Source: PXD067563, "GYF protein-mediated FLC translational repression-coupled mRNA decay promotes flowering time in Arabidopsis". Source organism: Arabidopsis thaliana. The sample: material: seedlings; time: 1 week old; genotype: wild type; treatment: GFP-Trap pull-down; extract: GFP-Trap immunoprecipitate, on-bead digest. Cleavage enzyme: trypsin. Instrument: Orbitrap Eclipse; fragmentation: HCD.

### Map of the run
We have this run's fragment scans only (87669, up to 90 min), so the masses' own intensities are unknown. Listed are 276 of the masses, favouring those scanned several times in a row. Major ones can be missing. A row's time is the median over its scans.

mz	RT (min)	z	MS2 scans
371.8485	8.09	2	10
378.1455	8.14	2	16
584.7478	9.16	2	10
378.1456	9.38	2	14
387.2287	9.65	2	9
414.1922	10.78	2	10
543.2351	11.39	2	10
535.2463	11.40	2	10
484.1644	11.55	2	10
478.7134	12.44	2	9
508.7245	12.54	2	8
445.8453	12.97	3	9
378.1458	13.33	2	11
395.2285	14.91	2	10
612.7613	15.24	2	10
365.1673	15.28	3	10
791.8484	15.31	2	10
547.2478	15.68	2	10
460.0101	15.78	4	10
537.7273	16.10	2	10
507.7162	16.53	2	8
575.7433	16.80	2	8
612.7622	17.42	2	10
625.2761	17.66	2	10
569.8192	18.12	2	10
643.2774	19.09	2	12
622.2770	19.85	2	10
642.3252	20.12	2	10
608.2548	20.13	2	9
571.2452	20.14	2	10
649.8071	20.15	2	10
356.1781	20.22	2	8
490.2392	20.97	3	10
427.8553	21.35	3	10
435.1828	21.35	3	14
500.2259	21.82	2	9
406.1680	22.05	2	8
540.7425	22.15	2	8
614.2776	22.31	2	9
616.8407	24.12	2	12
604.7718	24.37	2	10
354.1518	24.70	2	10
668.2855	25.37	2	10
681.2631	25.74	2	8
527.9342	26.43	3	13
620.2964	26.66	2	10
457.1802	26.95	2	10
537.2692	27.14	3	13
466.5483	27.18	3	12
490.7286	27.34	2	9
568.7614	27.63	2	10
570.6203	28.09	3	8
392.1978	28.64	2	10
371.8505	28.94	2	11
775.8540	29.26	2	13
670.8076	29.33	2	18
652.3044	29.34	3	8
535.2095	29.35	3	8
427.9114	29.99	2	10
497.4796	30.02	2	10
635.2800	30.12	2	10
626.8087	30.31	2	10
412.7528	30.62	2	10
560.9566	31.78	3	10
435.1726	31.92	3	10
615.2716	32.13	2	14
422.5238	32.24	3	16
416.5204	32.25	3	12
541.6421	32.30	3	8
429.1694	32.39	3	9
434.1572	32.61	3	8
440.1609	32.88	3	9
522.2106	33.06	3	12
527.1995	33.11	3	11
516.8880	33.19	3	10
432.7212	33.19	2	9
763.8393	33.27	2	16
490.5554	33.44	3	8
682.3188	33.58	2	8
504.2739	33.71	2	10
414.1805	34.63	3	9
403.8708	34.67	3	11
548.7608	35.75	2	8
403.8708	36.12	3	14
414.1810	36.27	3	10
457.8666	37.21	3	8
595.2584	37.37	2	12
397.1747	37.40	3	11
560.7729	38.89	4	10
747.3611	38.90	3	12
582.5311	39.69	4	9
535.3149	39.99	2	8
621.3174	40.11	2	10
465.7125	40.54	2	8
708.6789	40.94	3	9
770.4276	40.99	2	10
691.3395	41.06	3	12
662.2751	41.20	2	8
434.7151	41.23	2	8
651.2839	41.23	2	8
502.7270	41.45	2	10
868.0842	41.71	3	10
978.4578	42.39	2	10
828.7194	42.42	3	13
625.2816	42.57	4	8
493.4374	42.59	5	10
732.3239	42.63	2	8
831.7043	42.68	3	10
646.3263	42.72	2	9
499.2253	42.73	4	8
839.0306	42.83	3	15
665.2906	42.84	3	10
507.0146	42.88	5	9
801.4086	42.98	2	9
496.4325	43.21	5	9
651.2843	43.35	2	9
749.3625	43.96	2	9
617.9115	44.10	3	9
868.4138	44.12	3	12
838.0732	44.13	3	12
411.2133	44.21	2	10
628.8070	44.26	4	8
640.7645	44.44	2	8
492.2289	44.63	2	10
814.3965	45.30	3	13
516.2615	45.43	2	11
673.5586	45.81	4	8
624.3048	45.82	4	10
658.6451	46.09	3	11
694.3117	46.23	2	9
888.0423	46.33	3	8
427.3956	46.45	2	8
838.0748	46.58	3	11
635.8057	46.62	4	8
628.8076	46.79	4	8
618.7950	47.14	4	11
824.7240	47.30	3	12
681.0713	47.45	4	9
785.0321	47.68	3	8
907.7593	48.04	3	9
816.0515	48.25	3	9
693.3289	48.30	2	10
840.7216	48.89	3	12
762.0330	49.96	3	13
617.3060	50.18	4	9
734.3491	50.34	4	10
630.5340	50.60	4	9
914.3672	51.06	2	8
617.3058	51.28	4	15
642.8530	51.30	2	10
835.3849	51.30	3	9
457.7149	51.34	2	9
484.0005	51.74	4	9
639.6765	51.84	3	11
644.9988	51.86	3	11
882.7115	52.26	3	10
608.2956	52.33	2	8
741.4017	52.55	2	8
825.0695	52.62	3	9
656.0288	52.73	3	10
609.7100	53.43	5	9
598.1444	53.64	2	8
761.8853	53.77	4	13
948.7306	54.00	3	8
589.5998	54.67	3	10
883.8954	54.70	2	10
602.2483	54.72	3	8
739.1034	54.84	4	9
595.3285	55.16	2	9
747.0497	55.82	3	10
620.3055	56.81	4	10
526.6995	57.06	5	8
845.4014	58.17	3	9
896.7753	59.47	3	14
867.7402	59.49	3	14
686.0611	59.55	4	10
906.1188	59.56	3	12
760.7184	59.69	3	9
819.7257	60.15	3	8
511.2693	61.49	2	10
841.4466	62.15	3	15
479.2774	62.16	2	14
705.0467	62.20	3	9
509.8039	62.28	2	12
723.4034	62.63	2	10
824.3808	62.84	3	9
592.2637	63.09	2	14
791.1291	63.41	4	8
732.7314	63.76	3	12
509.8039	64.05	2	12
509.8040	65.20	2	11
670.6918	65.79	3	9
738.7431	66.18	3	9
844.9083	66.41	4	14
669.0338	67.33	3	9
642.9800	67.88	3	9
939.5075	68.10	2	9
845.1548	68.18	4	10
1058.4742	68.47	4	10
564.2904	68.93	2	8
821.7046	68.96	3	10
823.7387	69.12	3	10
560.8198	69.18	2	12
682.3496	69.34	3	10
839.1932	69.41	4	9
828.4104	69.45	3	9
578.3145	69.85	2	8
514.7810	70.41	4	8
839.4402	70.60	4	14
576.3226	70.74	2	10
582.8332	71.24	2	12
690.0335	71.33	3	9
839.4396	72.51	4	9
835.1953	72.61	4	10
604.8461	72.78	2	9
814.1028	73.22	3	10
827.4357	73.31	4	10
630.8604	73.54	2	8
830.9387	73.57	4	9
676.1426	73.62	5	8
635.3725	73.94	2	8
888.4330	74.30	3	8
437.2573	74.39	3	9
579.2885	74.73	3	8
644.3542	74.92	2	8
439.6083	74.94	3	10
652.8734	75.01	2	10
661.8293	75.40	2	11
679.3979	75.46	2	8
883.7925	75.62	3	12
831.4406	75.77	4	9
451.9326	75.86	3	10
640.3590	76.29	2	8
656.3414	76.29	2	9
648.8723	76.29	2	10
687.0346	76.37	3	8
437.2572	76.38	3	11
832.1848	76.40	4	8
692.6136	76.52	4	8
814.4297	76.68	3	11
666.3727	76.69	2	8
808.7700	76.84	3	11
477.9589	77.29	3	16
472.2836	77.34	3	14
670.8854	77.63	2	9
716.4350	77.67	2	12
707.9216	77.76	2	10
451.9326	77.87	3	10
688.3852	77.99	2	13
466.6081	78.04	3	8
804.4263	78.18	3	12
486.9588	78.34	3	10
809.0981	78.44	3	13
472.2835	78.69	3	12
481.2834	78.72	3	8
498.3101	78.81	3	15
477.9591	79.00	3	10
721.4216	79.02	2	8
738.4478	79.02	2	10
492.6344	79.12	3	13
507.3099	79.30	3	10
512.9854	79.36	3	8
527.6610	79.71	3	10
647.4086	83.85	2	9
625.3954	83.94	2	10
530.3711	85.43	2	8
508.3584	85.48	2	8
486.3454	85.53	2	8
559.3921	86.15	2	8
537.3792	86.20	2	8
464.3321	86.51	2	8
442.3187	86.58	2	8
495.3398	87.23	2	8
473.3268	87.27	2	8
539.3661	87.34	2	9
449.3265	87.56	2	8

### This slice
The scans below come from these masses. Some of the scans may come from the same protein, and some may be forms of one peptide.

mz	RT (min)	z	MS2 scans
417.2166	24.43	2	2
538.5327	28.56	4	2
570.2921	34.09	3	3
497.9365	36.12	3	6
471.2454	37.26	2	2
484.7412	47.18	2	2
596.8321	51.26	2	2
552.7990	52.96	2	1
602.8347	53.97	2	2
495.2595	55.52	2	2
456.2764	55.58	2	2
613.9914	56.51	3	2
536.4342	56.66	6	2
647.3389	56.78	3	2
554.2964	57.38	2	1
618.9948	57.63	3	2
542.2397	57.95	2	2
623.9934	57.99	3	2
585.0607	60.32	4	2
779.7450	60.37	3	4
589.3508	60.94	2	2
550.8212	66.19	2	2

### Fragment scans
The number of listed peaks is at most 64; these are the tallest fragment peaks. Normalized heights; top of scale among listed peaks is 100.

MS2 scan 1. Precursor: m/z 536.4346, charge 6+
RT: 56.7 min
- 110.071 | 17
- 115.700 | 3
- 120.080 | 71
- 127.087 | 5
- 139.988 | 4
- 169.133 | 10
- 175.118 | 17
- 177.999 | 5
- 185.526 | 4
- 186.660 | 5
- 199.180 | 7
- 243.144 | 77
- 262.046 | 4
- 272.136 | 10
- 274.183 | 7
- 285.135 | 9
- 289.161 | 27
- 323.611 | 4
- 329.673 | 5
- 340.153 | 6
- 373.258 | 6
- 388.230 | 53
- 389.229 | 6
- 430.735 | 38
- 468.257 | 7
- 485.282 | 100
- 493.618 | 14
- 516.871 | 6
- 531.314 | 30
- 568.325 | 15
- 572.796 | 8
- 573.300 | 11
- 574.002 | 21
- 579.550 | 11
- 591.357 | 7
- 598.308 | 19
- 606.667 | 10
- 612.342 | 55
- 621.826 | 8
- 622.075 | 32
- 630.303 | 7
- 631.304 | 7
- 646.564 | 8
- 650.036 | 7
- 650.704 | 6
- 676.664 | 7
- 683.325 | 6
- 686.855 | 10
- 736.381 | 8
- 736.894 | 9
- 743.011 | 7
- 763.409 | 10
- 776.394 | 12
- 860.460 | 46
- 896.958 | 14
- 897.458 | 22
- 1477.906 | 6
Possible peptides: unassigned

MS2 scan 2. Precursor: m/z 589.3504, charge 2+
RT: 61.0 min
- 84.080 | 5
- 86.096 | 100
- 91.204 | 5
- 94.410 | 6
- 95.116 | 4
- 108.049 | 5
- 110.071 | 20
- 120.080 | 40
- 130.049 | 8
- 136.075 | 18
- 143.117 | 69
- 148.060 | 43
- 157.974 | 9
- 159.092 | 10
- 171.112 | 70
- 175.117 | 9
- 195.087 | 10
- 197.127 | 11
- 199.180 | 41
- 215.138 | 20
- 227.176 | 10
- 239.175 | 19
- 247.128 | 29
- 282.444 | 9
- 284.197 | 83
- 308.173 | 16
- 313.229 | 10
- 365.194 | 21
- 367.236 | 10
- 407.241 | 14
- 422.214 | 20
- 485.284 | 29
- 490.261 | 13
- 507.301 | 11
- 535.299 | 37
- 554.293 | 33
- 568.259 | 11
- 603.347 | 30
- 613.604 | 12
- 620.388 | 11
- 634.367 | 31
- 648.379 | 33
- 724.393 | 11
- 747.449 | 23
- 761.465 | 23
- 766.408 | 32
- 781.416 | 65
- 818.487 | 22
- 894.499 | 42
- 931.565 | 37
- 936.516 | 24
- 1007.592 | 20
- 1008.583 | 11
Possible peptides:
1) GILLGAVHGIVE (99%)
Protein: Ketol-acid reductoisomerase, chloroplastic (At3g58610, Q05758)
Identified fragments: 86.096 is imm L/I | 284.197 is b_3 | 171.112 is b_2 | 143.117 is a_2 | 781.416 is y_8 | 148.060 is y_1 | 894.499 is y_9 | 199.180 is internal-IL-CO | 931.565 is b_10 | 554.293 is y_5 | 247.128 is y_2 | 761.465 is b_8 | 818.487 is b_9 | 365.194 is internal-GAVH | 110.071 is imm H | 1007.592 is y_10 | 308.173 is internal-AVH | 407.241 is internal-VHGI | 724.393 is y_7 | 195.087 is internal-HG | 227.176 is internal-IL | 130.049 is y_1-H2O

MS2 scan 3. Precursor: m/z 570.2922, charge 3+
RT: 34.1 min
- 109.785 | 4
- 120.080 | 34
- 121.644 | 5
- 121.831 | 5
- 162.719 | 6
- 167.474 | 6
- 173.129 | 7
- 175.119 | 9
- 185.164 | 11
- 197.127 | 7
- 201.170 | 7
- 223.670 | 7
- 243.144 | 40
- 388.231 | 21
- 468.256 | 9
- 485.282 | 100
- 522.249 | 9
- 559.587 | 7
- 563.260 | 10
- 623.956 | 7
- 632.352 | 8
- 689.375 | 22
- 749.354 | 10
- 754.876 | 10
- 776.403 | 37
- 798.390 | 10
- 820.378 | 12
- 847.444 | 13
Possible peptides:
1) LGTGRFMAASPNVMTR (80%)
2) none of these (20%)
Protein: Uncharacterized protein (At1g23790, A0A178W8R5), if the peptide is right
Identified fragments: 485.282 is b_5 | 243.144 is b_5++ | 120.080 is imm F | 798.390 is y_15++ | 468.256 is b_5-NH3 | 175.119 is y_1 | 632.352 is b_6

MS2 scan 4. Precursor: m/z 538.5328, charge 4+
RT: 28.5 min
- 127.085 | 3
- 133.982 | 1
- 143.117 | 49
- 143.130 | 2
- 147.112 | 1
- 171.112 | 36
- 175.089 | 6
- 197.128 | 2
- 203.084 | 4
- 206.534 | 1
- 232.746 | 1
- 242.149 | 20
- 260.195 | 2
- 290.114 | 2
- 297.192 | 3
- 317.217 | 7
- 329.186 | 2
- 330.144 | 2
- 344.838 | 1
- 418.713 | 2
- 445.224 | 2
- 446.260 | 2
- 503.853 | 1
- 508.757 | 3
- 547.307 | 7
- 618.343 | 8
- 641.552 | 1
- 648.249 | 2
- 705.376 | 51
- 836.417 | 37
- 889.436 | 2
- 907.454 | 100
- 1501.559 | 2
Possible peptides: no confident match
Seems to contain ions of: AVAMSATEGLK (2+), giving 147.112 is y_1 | 171.112 is b_2 | 242.149 is b_3 | 260.195 is y_2 | 317.217 is y_3 | 446.260 is y_4 | 547.307 is y_5 | 618.343 is y_6 | 705.376 is y_7 | 836.417 is y_8 | 907.454 is y_9

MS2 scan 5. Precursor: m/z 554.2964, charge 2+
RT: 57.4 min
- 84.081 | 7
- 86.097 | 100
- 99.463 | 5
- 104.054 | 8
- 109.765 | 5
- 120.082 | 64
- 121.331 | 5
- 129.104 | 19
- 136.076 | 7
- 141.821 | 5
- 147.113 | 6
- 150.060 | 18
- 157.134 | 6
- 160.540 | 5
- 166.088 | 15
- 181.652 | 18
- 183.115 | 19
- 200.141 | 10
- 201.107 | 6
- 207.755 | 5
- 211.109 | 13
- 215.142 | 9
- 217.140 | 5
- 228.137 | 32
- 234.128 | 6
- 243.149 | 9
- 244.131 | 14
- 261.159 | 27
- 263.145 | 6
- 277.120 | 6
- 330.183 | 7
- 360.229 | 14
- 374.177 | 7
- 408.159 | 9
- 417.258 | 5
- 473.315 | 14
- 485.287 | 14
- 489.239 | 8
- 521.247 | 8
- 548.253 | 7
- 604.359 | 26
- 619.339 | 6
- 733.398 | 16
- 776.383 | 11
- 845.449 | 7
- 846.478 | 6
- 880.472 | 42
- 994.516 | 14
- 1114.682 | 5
Possible peptides:
1) LNFEMLVNK (99%)
Protein: UDP-glycosyltransferase 85A2 (UGT85A2, Q9ZWJ3)
Identified fragments: 86.097 is imm L/I | 120.082 is imm F | 880.472 is y_7 | 228.137 is b_2 | 261.159 is y_2 | 604.359 is y_5 | 129.104 is y_1-H2O | 733.398 is y_6 | 244.131 is y_2-NH3 | 360.229 is y_3 | 994.516 is y_8 | 473.315 is y_4 | 211.109 is b_2-NH3 | 200.141 is a_2 | 243.149 is y_2-H2O | 104.054 is imm M | 521.247 is internal-FEML | 84.081 is imm K-NH3 | 374.177 is internal-EML | 277.120 is internal-FE | 147.113 is y_1

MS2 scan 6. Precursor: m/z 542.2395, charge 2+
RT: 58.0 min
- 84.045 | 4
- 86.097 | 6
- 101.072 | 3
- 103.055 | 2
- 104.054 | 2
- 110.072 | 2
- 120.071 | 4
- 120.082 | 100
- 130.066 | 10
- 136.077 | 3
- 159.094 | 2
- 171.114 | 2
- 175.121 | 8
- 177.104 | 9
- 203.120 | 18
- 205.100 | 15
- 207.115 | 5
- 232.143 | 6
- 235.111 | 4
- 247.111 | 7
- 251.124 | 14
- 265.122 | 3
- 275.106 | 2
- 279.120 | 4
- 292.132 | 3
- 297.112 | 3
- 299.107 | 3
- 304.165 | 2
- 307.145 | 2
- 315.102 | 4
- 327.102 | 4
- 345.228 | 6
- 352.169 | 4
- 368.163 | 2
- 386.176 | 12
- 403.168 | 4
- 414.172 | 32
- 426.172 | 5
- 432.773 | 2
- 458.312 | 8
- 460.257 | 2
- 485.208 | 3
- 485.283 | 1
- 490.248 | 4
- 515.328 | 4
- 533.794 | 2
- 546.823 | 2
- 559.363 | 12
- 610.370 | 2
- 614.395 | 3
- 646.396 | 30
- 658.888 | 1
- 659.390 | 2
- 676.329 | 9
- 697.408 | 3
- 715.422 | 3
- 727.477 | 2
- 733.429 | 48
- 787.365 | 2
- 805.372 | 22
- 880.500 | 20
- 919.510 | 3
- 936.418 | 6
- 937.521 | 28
Possible peptides:
1) FMEWWER (99%)
Protein: Succinate dehydrogenase subunit 6, mitochondrial (SDH6, Q941A6)
Identified fragments: 120.082 is imm F | 805.372 is y_5 | 251.124 is a_2 | 676.329 is y_4 | 175.121 is y_1 | 936.418 is y_6 | 279.120 is b_2 | 84.045 is imm E-H2O | 490.248 is y_3 | 159.094 is imm W | 787.365 is y_5-H2O | 104.054 is imm M | 304.165 is y_2
Probable co-eluting peptide: FGFSSTLLGR (2+), giving 205.100 is b_2 | 232.143 is y_2 | 345.228 is y_3 | 352.169 is b_3 | 458.312 is y_4 | 559.363 is y_5 | 646.396 is y_6 | 733.429 is y_7 | 880.500 is y_8 | 937.521 is y_9

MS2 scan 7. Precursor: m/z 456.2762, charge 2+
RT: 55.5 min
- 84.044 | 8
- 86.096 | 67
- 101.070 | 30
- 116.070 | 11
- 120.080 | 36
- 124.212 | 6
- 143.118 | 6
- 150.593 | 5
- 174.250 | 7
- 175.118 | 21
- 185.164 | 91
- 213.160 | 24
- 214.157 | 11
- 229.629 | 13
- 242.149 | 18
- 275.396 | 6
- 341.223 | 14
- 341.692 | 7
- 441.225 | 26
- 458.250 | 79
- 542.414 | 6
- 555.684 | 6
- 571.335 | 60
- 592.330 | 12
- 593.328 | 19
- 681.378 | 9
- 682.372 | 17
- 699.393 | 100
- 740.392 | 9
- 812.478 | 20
Possible peptides:
1) VLQLPWR (99%)
Protein: Cryptochrome-1 (CRY1, Q43125)
Identified fragments: 699.393 is y_5 | 185.164 is a_2 | 458.250 is y_3 | 86.096 is imm L/I | 571.335 is y_4 | 101.070 is imm Q | 441.225 is y_3-NH3 | 213.160 is b_2 | 175.118 is y_1 | 812.478 is y_6 | 242.149 is internal-LQ | 682.372 is y_5-NH3 | 214.157 is internal-LQ-CO | 84.044 is imm Q-NH3

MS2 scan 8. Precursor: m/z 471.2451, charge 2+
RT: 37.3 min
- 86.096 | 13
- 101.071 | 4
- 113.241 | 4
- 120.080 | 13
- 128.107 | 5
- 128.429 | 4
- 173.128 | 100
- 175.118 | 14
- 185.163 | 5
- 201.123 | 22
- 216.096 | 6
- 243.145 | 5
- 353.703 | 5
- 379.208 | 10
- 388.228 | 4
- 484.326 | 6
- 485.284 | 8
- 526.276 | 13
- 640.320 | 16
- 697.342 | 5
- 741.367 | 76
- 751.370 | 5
Possible peptides:
1) TVTNFGFR (99%)
Protein: Non-classical arabinogalactan protein 31 (AGP31, Q9FZA2)
Identified fragments: 173.128 is a_2 | 741.367 is y_6 | 201.123 is b_2 | 640.320 is y_5 | 175.118 is y_1 | 120.080 is imm F | 526.276 is y_4 | 379.208 is y_3 | 216.096 is internal-TN

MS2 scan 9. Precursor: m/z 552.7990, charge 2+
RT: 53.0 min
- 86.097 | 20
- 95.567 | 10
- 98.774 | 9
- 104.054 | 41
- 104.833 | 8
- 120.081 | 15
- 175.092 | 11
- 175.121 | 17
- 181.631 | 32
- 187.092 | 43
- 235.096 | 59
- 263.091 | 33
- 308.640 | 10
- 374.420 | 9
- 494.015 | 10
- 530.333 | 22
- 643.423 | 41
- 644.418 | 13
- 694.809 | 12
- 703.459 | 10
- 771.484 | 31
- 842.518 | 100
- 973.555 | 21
Possible peptides:
1) MMAQIEILR (99%)
Protein: Ketol-acid reductoisomerase, chloroplastic (At3g58610, Q05758)
Identified fragments: 842.518 is y_7 | 235.096 is a_2 | 104.054 is imm M | 643.423 is y_5 | 263.091 is b_2 | 771.484 is y_6 | 530.333 is y_4 | 973.555 is y_8 | 86.097 is imm L/I | 175.121 is y_1

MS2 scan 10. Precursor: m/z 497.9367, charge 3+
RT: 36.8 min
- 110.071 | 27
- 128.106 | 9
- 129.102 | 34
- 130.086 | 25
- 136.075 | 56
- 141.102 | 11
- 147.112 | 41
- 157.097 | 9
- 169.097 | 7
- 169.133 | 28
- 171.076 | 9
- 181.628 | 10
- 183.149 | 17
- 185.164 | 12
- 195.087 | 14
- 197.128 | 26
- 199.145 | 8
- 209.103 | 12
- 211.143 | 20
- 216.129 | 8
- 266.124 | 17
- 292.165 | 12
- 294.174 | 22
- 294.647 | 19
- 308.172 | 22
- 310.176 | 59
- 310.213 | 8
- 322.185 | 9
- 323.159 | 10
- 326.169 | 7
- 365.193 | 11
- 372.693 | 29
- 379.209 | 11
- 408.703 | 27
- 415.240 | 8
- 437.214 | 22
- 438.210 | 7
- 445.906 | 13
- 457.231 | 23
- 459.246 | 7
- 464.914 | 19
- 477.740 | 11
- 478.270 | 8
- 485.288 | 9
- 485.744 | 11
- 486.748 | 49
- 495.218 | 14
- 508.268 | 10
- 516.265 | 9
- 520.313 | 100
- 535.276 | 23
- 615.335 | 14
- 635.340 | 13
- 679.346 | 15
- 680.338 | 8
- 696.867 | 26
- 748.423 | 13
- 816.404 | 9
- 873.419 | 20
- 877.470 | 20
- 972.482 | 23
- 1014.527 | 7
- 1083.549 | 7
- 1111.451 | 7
Possible peptides:
1) VGHALHELDPLYK (99%)
Protein: Phytanoyl-CoA dioxygenase (PAHX, Q9ZVF6)
Identified fragments: 520.313 is y_4 | 310.176 is y_2 | 136.075 is imm Y | 486.748 is b_9++ | 147.112 is y_1 | 129.102 is a_2 | 372.693 is b_7++ | 110.071 is imm H | 696.867 is y_12++ | 130.086 is y_1-NH3 | 535.276 is b_10++ | 972.482 is b_9 | 308.172 is b_6++ | 211.143 is internal-PL | 877.470 is y_7 | 464.914 is y_12+++ | 183.149 is internal-PL-CO | 266.124 is internal-GHA | 195.087 is internal-GH | 615.335 is b_6 | 495.218 is internal-HELD | 635.340 is y_5 | 748.423 is y_6 | 445.906 is y_11+++ | 209.103 is internal-HA | 292.165 is y_2-H2O | 477.740 is b_9-H2O++ | 379.209 is internal-GHAL | 365.193 is b_4 | 157.097 is b_2 | 322.185 is internal-HAL | 478.270 is b_5 | 326.169 is internal-LDP | 1014.527 is y_8 | 459.246 is internal-HALH

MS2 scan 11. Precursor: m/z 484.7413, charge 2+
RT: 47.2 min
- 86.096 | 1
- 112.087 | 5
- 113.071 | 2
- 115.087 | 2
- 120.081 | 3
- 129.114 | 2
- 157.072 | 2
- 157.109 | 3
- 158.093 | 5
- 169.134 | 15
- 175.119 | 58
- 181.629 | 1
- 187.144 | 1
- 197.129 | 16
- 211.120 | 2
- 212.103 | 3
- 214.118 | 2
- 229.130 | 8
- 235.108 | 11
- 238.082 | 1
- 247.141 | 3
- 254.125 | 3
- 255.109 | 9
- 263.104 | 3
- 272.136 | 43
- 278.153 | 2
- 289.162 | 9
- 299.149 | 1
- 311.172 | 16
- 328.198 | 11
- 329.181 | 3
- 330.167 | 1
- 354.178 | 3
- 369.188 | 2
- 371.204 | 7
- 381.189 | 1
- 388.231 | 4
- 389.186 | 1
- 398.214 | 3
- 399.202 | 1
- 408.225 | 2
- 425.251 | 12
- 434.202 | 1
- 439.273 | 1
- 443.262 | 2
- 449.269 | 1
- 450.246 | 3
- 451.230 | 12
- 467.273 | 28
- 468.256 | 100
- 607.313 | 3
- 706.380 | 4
Possible peptides: unknown

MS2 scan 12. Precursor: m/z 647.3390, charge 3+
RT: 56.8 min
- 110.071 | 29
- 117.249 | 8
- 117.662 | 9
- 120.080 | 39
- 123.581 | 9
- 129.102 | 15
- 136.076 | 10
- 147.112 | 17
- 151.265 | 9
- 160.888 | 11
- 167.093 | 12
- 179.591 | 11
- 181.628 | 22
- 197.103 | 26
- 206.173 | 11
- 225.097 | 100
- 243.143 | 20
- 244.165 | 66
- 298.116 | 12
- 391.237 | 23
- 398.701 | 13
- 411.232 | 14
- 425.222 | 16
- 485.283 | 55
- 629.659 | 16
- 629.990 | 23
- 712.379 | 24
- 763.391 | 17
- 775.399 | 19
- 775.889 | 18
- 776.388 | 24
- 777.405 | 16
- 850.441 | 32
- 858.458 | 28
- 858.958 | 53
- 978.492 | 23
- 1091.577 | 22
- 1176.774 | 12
Possible peptides:
1) SHGFLLGHLQSSGLDFPK (99%)
Protein: Ketol-acid reductoisomerase, chloroplastic (At3g58610, Q05758)
Identified fragments: 225.097 is b_2 | 244.165 is y_2 | 858.958 is y_16++ isotope | 120.080 is imm F | 850.441 is y_8 | 110.071 is imm H | 858.458 is y_16++ | 197.103 is a_2 | 712.379 is b_7 | 978.492 is y_9 | 391.237 is y_3 | 1091.577 is y_10 | 775.399 is b_15++ | 147.112 is y_1 | 763.391 is y_7 | 425.222 is b_8++ | 129.102 is y_1-H2O

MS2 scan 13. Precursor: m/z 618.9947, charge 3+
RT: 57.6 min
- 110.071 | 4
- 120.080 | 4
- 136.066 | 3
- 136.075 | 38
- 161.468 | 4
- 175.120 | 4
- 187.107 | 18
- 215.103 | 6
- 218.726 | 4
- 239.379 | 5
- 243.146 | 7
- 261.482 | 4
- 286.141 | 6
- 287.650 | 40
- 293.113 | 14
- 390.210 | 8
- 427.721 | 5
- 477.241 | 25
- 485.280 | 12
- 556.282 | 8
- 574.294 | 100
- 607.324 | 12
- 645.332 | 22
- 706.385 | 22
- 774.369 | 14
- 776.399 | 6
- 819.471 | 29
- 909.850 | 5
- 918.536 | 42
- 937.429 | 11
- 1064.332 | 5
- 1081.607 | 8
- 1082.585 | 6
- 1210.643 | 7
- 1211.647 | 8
Possible peptides:
1) DVALAHVLVYEAPSASGR (99%)
Protein: Cinnamoyl-CoA reductase 1 (CCR1, Q9S9N9)
Identified fragments: 574.294 is y_6 | 918.536 is b_9 | 287.650 is y_6++ | 136.075 is imm Y | 819.471 is b_8 | 477.241 is y_5 | 645.332 is y_7 | 706.385 is b_7 | 187.107 is a_2 | 774.369 is y_8 | 293.113 is internal-YE | 607.324 is b_6 | 937.429 is y_9 | 390.210 is y_4 | 1211.647 is b_11 isotope | 1081.607 is b_10 | 556.282 is y_6-H2O | 1210.643 is b_11 | 215.103 is b_2 | 286.141 is b_3 | 175.120 is y_1 | 110.071 is imm H

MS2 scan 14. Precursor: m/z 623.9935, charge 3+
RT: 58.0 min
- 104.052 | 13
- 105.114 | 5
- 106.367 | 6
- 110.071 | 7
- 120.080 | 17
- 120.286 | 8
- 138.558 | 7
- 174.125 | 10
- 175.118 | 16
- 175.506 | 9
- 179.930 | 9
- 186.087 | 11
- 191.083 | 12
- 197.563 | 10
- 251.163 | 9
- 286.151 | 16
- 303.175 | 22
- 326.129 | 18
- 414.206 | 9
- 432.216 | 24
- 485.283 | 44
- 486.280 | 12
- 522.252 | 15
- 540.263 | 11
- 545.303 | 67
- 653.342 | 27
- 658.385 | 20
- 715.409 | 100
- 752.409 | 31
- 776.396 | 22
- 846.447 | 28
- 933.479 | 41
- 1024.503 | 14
Possible peptides:
1) MGHITLVGQSMGILEQR (99%)
Protein: phosphoribosylaminoimidazole carboxylase (At2g37690, O80937)
Identified fragments: 715.409 is y_6 | 545.303 is y_4 | 933.479 is y_8 | 752.409 is b_7 | 846.447 is y_7 | 653.342 is b_6 | 432.216 is y_3 | 303.175 is y_2 | 658.385 is y_5 | 326.129 is b_3 | 286.151 is y_2-NH3 | 175.118 is y_1 | 522.252 is b_5-H2O | 104.052 is imm M | 540.263 is b_5 | 186.087 is internal-GQ | 414.206 is y_3-H2O | 110.071 is imm H

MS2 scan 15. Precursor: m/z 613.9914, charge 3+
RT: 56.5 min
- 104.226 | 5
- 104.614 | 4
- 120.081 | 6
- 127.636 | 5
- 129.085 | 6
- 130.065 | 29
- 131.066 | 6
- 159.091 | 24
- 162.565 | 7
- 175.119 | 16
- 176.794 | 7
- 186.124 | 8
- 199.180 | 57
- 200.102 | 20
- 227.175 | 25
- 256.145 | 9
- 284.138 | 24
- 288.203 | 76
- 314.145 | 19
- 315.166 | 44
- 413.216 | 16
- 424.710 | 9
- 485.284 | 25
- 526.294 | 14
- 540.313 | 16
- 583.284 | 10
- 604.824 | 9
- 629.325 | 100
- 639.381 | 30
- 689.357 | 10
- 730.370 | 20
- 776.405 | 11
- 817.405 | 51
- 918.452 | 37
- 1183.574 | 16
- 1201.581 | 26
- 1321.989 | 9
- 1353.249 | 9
Possible peptides:
1) LIAQNVPWTSTPEDIR (99%)
Protein: hypothetical protein (AN1_LOCUS17500, A0A654FMW9)
Identified fragments: 629.325 is y_5 | 288.203 is y_2 | 199.180 is a_2 | 817.405 is y_7 | 315.166 is y_5++ | 918.452 is y_8 | 639.381 is b_6 | 1201.581 is y_10 | 227.175 is b_2 | 284.138 is internal-PW | 159.091 is imm W | 200.102 is internal-AQ | 730.370 is y_6 | 314.145 is internal-AQN | 175.119 is y_1 | 1183.574 is y_10-H2O | 540.313 is b_5 | 413.216 is internal-AQNV | 256.145 is internal-PW-CO

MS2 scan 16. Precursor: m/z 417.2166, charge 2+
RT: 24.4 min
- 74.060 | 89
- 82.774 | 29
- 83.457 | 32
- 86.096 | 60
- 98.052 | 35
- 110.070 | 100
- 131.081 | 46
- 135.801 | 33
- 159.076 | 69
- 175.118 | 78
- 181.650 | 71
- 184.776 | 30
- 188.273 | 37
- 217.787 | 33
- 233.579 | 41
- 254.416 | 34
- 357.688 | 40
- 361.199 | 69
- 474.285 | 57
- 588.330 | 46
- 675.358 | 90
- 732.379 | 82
Possible peptides:
1) TGSNLWR (99%)
Protein: UDP-glycosyltransferase 85A2 (UGT85A2, Q9ZWJ3)
Identified fragments: 675.358 is y_5 | 74.060 is a_1 | 732.379 is y_6 | 175.118 is y_1 | 159.076 is b_2 | 361.199 is y_2 | 86.096 is imm L/I | 474.285 is y_3 | 588.330 is y_4 | 131.081 is a_2 | 357.688 is y_6-H2O++

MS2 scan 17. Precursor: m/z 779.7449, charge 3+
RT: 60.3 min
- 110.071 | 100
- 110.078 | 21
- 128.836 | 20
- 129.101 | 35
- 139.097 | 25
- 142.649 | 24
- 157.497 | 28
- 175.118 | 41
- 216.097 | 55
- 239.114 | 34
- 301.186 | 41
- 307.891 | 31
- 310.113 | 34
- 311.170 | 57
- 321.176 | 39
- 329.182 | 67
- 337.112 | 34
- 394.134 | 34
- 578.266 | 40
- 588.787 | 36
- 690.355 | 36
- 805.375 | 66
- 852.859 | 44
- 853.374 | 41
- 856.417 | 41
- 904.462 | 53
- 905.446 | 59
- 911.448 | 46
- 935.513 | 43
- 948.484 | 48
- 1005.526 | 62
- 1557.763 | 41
Possible peptides:
1) AGSLIAIHGDLIHQSFENLSSK (90%)
Protein: Phytanoyl-CoA dioxygenase (PAHX, Q9ZVF6)
Identified fragments: 110.071 is imm H | 329.182 is b_4 | 311.170 is b_4-H2O | 216.097 is b_3 | 904.462 is y_16-NH3++ | 948.484 is y_17++ | 911.448 is y_8 | 301.186 is a_4 | 1557.763 is y_14-NH3 | 856.417 is y_15++ | 321.176 is y_3 | 588.787 is y_10++ | 129.101 is y_1-H2O | 310.113 is internal-HGD

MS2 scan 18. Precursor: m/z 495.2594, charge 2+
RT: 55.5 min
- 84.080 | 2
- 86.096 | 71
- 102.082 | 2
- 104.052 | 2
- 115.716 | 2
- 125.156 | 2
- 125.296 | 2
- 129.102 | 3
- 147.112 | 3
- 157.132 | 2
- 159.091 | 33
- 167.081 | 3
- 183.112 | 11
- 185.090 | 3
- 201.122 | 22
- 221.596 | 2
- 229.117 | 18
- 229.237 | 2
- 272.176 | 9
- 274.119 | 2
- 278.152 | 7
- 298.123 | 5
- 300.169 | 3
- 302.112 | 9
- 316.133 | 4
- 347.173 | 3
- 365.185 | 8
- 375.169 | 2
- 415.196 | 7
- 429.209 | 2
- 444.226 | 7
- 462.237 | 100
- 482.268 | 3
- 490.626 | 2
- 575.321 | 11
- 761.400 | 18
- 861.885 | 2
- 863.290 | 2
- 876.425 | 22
Possible peptides:
1) IDWIPSMK (99%)
Protein: UDP-glycosyltransferase 85A2 (UGT85A2, Q9ZWJ3) (or a close relative)
Identified fragments: 462.237 is y_4 | 86.096 is imm L/I | 159.091 is imm W | 876.425 is y_7 | 201.122 is a_2 | 761.400 is y_6 | 229.117 is b_2 | 575.321 is y_5 | 272.176 is internal-WI-CO | 302.112 is internal-DW | 365.185 is y_3 | 444.226 is y_4-H2O | 278.152 is y_2 | 415.196 is b_3 | 298.123 is internal-PSM-H2O | 316.133 is internal-PSM | 147.112 is y_1 | 300.169 is internal-WI | 129.102 is y_1-H2O | 185.090 is internal-PS | 167.081 is internal-PS-H2O | 347.173 is y_3-H2O | 104.052 is imm M | 274.119 is internal-DW-CO | 84.080 is imm K-NH3

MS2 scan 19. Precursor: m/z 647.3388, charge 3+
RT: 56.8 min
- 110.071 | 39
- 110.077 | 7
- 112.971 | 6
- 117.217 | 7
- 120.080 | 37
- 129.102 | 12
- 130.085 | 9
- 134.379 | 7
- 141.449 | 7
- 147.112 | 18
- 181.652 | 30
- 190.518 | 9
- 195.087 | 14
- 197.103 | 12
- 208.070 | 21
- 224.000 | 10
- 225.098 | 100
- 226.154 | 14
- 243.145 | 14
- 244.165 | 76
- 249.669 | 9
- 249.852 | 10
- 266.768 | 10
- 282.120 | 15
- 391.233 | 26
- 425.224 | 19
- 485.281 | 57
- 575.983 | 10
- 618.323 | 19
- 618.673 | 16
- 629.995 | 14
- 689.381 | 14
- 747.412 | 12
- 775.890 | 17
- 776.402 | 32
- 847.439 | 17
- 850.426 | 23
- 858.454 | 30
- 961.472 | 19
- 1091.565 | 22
The same precursor as scan 12 and at about the same time. Shared peaks include scan 12's b_2, b_8++, y_1, y_2, y_3, y_8, y_10 and y_16++.
Possible peptides:
1) SHGFLLGHLQSSGLDFPK (90%)
Protein: Ketol-acid reductoisomerase, chloroplastic (At3g58610, Q05758)
Identified fragments: 225.098 is b_2 | 244.165 is y_2 | 110.071 is imm H | 120.080 is imm F | 858.454 is y_16++ | 391.233 is y_3 | 850.426 is y_8 | 1091.565 is y_10 | 618.323 is y_17+++ | 425.224 is b_8++ | 961.472 is y_9-NH3 | 147.112 is y_1 | 282.120 is b_3 | 195.087 is internal-HG | 226.154 is y_2-H2O | 747.412 is y_14-H2O++ | 129.102 is y_1-H2O | 197.103 is a_2 | 130.085 is y_1-NH3

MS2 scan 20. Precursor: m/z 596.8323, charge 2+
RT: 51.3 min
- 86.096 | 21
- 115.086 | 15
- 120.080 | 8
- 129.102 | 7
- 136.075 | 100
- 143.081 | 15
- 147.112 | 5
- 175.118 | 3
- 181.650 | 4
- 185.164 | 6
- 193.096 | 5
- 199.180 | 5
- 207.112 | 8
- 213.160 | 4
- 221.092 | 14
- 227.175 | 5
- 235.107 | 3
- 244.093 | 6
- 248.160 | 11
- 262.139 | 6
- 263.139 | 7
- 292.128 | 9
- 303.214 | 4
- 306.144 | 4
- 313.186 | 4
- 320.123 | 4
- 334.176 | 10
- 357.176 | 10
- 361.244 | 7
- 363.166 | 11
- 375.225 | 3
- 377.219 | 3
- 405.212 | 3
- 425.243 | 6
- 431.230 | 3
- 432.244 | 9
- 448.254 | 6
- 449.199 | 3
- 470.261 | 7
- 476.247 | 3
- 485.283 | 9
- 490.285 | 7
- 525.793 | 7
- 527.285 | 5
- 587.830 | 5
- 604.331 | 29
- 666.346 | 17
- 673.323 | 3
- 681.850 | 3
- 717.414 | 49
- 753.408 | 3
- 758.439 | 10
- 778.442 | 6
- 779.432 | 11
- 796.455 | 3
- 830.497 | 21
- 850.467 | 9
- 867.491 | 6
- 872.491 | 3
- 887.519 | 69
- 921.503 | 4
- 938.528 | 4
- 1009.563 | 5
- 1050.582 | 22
Possible peptides:
1) AAYGLINEITK (99%)
Protein: Bifunctional D-cysteine desulfhydrase/1-aminocyclopropane-1-carboxylate deaminase, mitochondrial (DCD, F4HYF3)
Identified fragments: 136.075 is imm Y | 887.519 is y_8 | 717.414 is y_6 | 604.331 is y_5 | 1050.582 is y_9 | 830.497 is y_7 | 86.096 is imm L/I | 115.086 is a_2 | 143.081 is b_2 | 221.092 is internal-YG | 248.160 is y_2 | 363.166 is b_4 | 357.176 is internal-INE | 334.176 is internal-YGL | 292.128 is internal-AYG | 207.112 is internal-AY-CO | 490.285 is y_4 | 129.102 is y_1-H2O | 470.261 is internal-LINE | 361.244 is y_3 | 525.793 is y_9++ | 448.254 is a_5 | 244.093 is internal-NE | 147.112 is y_1 | 227.175 is internal-LI | 587.830 is precursor-H2O++ | 199.180 is internal-LI-CO | 193.096 is internal-YG-CO | 306.144 is b_3 | 235.107 is internal-AY | 476.247 is b_5 | 405.212 is internal-AYGL

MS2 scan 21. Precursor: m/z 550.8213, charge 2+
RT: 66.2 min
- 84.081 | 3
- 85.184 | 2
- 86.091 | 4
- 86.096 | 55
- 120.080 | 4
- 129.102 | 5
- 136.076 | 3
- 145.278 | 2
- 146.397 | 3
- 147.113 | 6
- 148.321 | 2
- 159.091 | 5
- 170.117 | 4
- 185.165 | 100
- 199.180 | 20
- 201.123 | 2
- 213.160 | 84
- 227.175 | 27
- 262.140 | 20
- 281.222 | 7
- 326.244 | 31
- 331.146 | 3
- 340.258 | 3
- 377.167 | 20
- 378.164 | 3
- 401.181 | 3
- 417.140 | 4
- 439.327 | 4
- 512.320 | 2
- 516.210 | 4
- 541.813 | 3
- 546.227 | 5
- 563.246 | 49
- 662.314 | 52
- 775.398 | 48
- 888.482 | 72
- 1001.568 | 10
Possible peptides:
1) VLLLVWDDK (99%)
Protein: Phospholipase D delta (PLDDELTA, Q9C5Y0)
Identified fragments: 185.165 is a_2 | 213.160 is b_2 | 888.482 is y_7 | 86.096 is imm L/I | 662.314 is y_5 | 563.246 is y_4 | 775.398 is y_6 | 326.244 is b_3 | 227.175 is internal-LL | 262.140 is y_2 | 199.180 is internal-LL-CO | 377.167 is y_3 | 1001.568 is y_8 | 147.113 is y_1 | 159.091 is imm W | 129.102 is y_1-H2O | 417.140 is internal-WDD | 516.210 is internal-VWDD | 439.327 is b_4 | 340.258 is internal-LLL | 84.081 is imm K-NH3 | 401.181 is internal-VWD | 541.813 is precursor-H2O++ | 512.320 is internal-LLVW

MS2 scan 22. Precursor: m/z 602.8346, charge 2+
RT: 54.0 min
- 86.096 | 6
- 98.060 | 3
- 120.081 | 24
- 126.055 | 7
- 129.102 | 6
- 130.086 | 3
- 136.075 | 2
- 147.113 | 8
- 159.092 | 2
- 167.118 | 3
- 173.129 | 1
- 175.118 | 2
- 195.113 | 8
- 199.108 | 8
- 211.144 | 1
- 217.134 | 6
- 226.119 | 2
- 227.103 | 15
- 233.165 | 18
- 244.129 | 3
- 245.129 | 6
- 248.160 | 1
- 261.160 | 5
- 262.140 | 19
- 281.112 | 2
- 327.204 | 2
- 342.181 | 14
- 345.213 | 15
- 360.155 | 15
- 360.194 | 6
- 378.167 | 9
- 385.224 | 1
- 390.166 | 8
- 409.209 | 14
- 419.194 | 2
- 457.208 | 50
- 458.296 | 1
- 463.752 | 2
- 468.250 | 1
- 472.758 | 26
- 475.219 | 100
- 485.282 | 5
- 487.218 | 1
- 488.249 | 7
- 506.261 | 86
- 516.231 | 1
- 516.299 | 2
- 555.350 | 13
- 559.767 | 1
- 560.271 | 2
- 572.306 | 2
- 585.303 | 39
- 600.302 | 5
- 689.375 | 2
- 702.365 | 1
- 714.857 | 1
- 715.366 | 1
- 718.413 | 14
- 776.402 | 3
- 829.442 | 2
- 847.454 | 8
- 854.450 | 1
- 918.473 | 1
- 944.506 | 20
Possible peptides:
1) LFPEYPLPTK (99%)
Protein: Cinnamoyl-CoA reductase 1 (CCR1, Q9S9N9)
Identified fragments: 472.758 is y_8++ | 120.081 is imm F | 944.506 is y_8 | 233.165 is a_2 | 345.213 is y_3 | 718.413 is y_6 | 555.350 is y_5 | 390.166 is internal-PEY | 847.454 is y_7 | 147.113 is y_1 | 86.096 is imm L/I | 129.102 is y_1-H2O | 600.302 is internal-PEYPL | 261.160 is b_2 | 130.086 is y_1-NH3 | 463.752 is y_8-H2O++ | 136.075 is imm Y | 327.204 is y_3-H2O | 829.442 is y_7-H2O | 487.218 is internal-PEYP | 458.296 is y_4 | 248.160 is y_2

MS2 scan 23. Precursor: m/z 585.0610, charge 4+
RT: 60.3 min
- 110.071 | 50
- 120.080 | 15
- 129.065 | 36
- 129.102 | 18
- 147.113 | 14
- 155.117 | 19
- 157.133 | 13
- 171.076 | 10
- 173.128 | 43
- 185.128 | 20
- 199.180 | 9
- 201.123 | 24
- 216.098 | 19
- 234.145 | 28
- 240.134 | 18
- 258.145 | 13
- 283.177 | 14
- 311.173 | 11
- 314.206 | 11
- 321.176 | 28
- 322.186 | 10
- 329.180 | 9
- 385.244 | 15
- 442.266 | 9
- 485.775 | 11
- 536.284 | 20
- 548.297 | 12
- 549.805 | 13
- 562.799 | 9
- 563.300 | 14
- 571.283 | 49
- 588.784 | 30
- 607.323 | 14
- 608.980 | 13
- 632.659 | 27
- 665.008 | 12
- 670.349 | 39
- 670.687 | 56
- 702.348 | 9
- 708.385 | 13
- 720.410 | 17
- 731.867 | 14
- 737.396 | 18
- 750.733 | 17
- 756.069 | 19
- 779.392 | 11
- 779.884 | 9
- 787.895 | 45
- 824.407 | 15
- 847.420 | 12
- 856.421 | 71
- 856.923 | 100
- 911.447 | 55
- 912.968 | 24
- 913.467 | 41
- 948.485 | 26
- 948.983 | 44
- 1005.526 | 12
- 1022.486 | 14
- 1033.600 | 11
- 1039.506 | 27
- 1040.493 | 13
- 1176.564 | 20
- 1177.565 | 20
Same neutral mass as scan 17, at another charge and at about the same time. Recurring here: that scan's b_3, b_4, y_3, y_8, y_10++, y_15++ and y_17++.
Possible peptides:
1) AGSLIAIHGDLIHQSFENLSSK (99%)
Protein: Phytanoyl-CoA dioxygenase (PAHX, Q9ZVF6)
Identified fragments: 856.923 is y_15++ isotope | 856.421 is y_15++ | 670.687 is y_18+++ isotope | 911.447 is y_8 | 110.071 is imm H | 571.283 is y_15+++ | 787.895 is y_14++ | 948.983 is y_17++ isotope | 173.128 is internal-SL-CO | 913.467 is y_16++ isotope | 670.349 is y_18+++ | 129.065 is b_2 | 588.784 is y_10++ | 234.145 is y_2 | 321.176 is y_3 | 1039.506 is y_9 | 632.659 is y_17+++ | 948.485 is y_17++ | 912.968 is y_16++ | 201.123 is internal-SL | 1177.565 is y_10 isotope | 1176.564 is y_10 | 185.128 is internal-IA | 756.069 is y_21+++ | 216.098 is b_3 | 129.102 is y_1-H2O | 240.134 is internal-GSL-H2O | 385.244 is internal-SLIA | 824.407 is y_7 | 120.080 is imm F | 1022.486 is y_9-NH3 | 147.113 is y_1 | 258.145 is internal-GSL | 157.133 is internal-IA-CO | 608.980 is y_16+++ | 548.297 is y_5 | 847.420 is y_15-H2O++ | 311.173 is b_4-H2O | 314.206 is internal-SLI | 322.186 is internal-AIH | 442.266 is b_5 | 329.180 is b_4

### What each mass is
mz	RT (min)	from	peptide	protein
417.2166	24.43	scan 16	TGSNLWR	UGT85A2
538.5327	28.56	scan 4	unassigned	-
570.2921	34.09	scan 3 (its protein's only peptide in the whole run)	LGTGRFMAASPNVMTR (uncertain)	Uncharacterized protein (A0A178W8R5), if the peptide is right (rests on one peptide)
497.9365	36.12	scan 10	VGHALHELDPLYK	PAHX
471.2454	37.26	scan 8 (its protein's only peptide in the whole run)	TVTNFGFR	AGP31 (rests on one peptide)
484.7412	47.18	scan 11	unassigned	-
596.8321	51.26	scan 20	AAYGLINEITK	DCD
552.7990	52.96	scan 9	MMAQIEILR	At3g58610
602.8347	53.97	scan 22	LFPEYPLPTK	CCR1
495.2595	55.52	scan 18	IDWIPSMK	UGT85A2 (or a close relative)
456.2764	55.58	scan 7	VLQLPWR	CRY1
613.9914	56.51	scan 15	LIAQNVPWTSTPEDIR	hypothetical protein (A0A654FMW9)
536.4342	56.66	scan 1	unassigned	-
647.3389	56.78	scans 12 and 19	SHGFLLGHLQSSGLDFPK	At3g58610
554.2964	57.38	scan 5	LNFEMLVNK	UGT85A2
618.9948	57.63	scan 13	DVALAHVLVYEAPSASGR	CCR1
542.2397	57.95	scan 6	FMEWWER	SDH6
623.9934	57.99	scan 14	MGHITLVGQSMGILEQR	phosphoribosylaminoimidazole carboxylase (O80937)
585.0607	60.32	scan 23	AGSLIAIHGDLIHQSFENLSSK	PAHX
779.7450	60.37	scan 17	AGSLIAIHGDLIHQSFENLSSK	PAHX
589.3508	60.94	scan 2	GILLGAVHGIVE	At3g58610
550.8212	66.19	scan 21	VLLLVWDDK	PLDDELTA

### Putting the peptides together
- Scans 2, 9, 12 and 19: 3 peptides of Ketol-acid reductoisomerase, chloroplastic (At3g58610, Q05758). These scans cover residues 219-236, 315-326 and 466-474 of its 591 residues.
- Scans 5, 16 and 18: 3 peptides of UDP-glycosyltransferase 85A2 (UGT85A2, Q9ZWJ3). These scans cover residues 183-190, 273-279 and 468-476 of its 481 residues. 1 of the peptides could also come from a close relative.
- Scans 10, 17 and 23: 2 peptides of Phytanoyl-CoA dioxygenase (PAHX, Q9ZVF6). These scans cover residues 100-112 and 226-247 of its 283 residues.
- Scans 13 and 22: 2 peptides of Cinnamoyl-CoA reductase 1 (CCR1, Q9S9N9). These scans cover residues 230-247 and 267-276 of its 344 residues.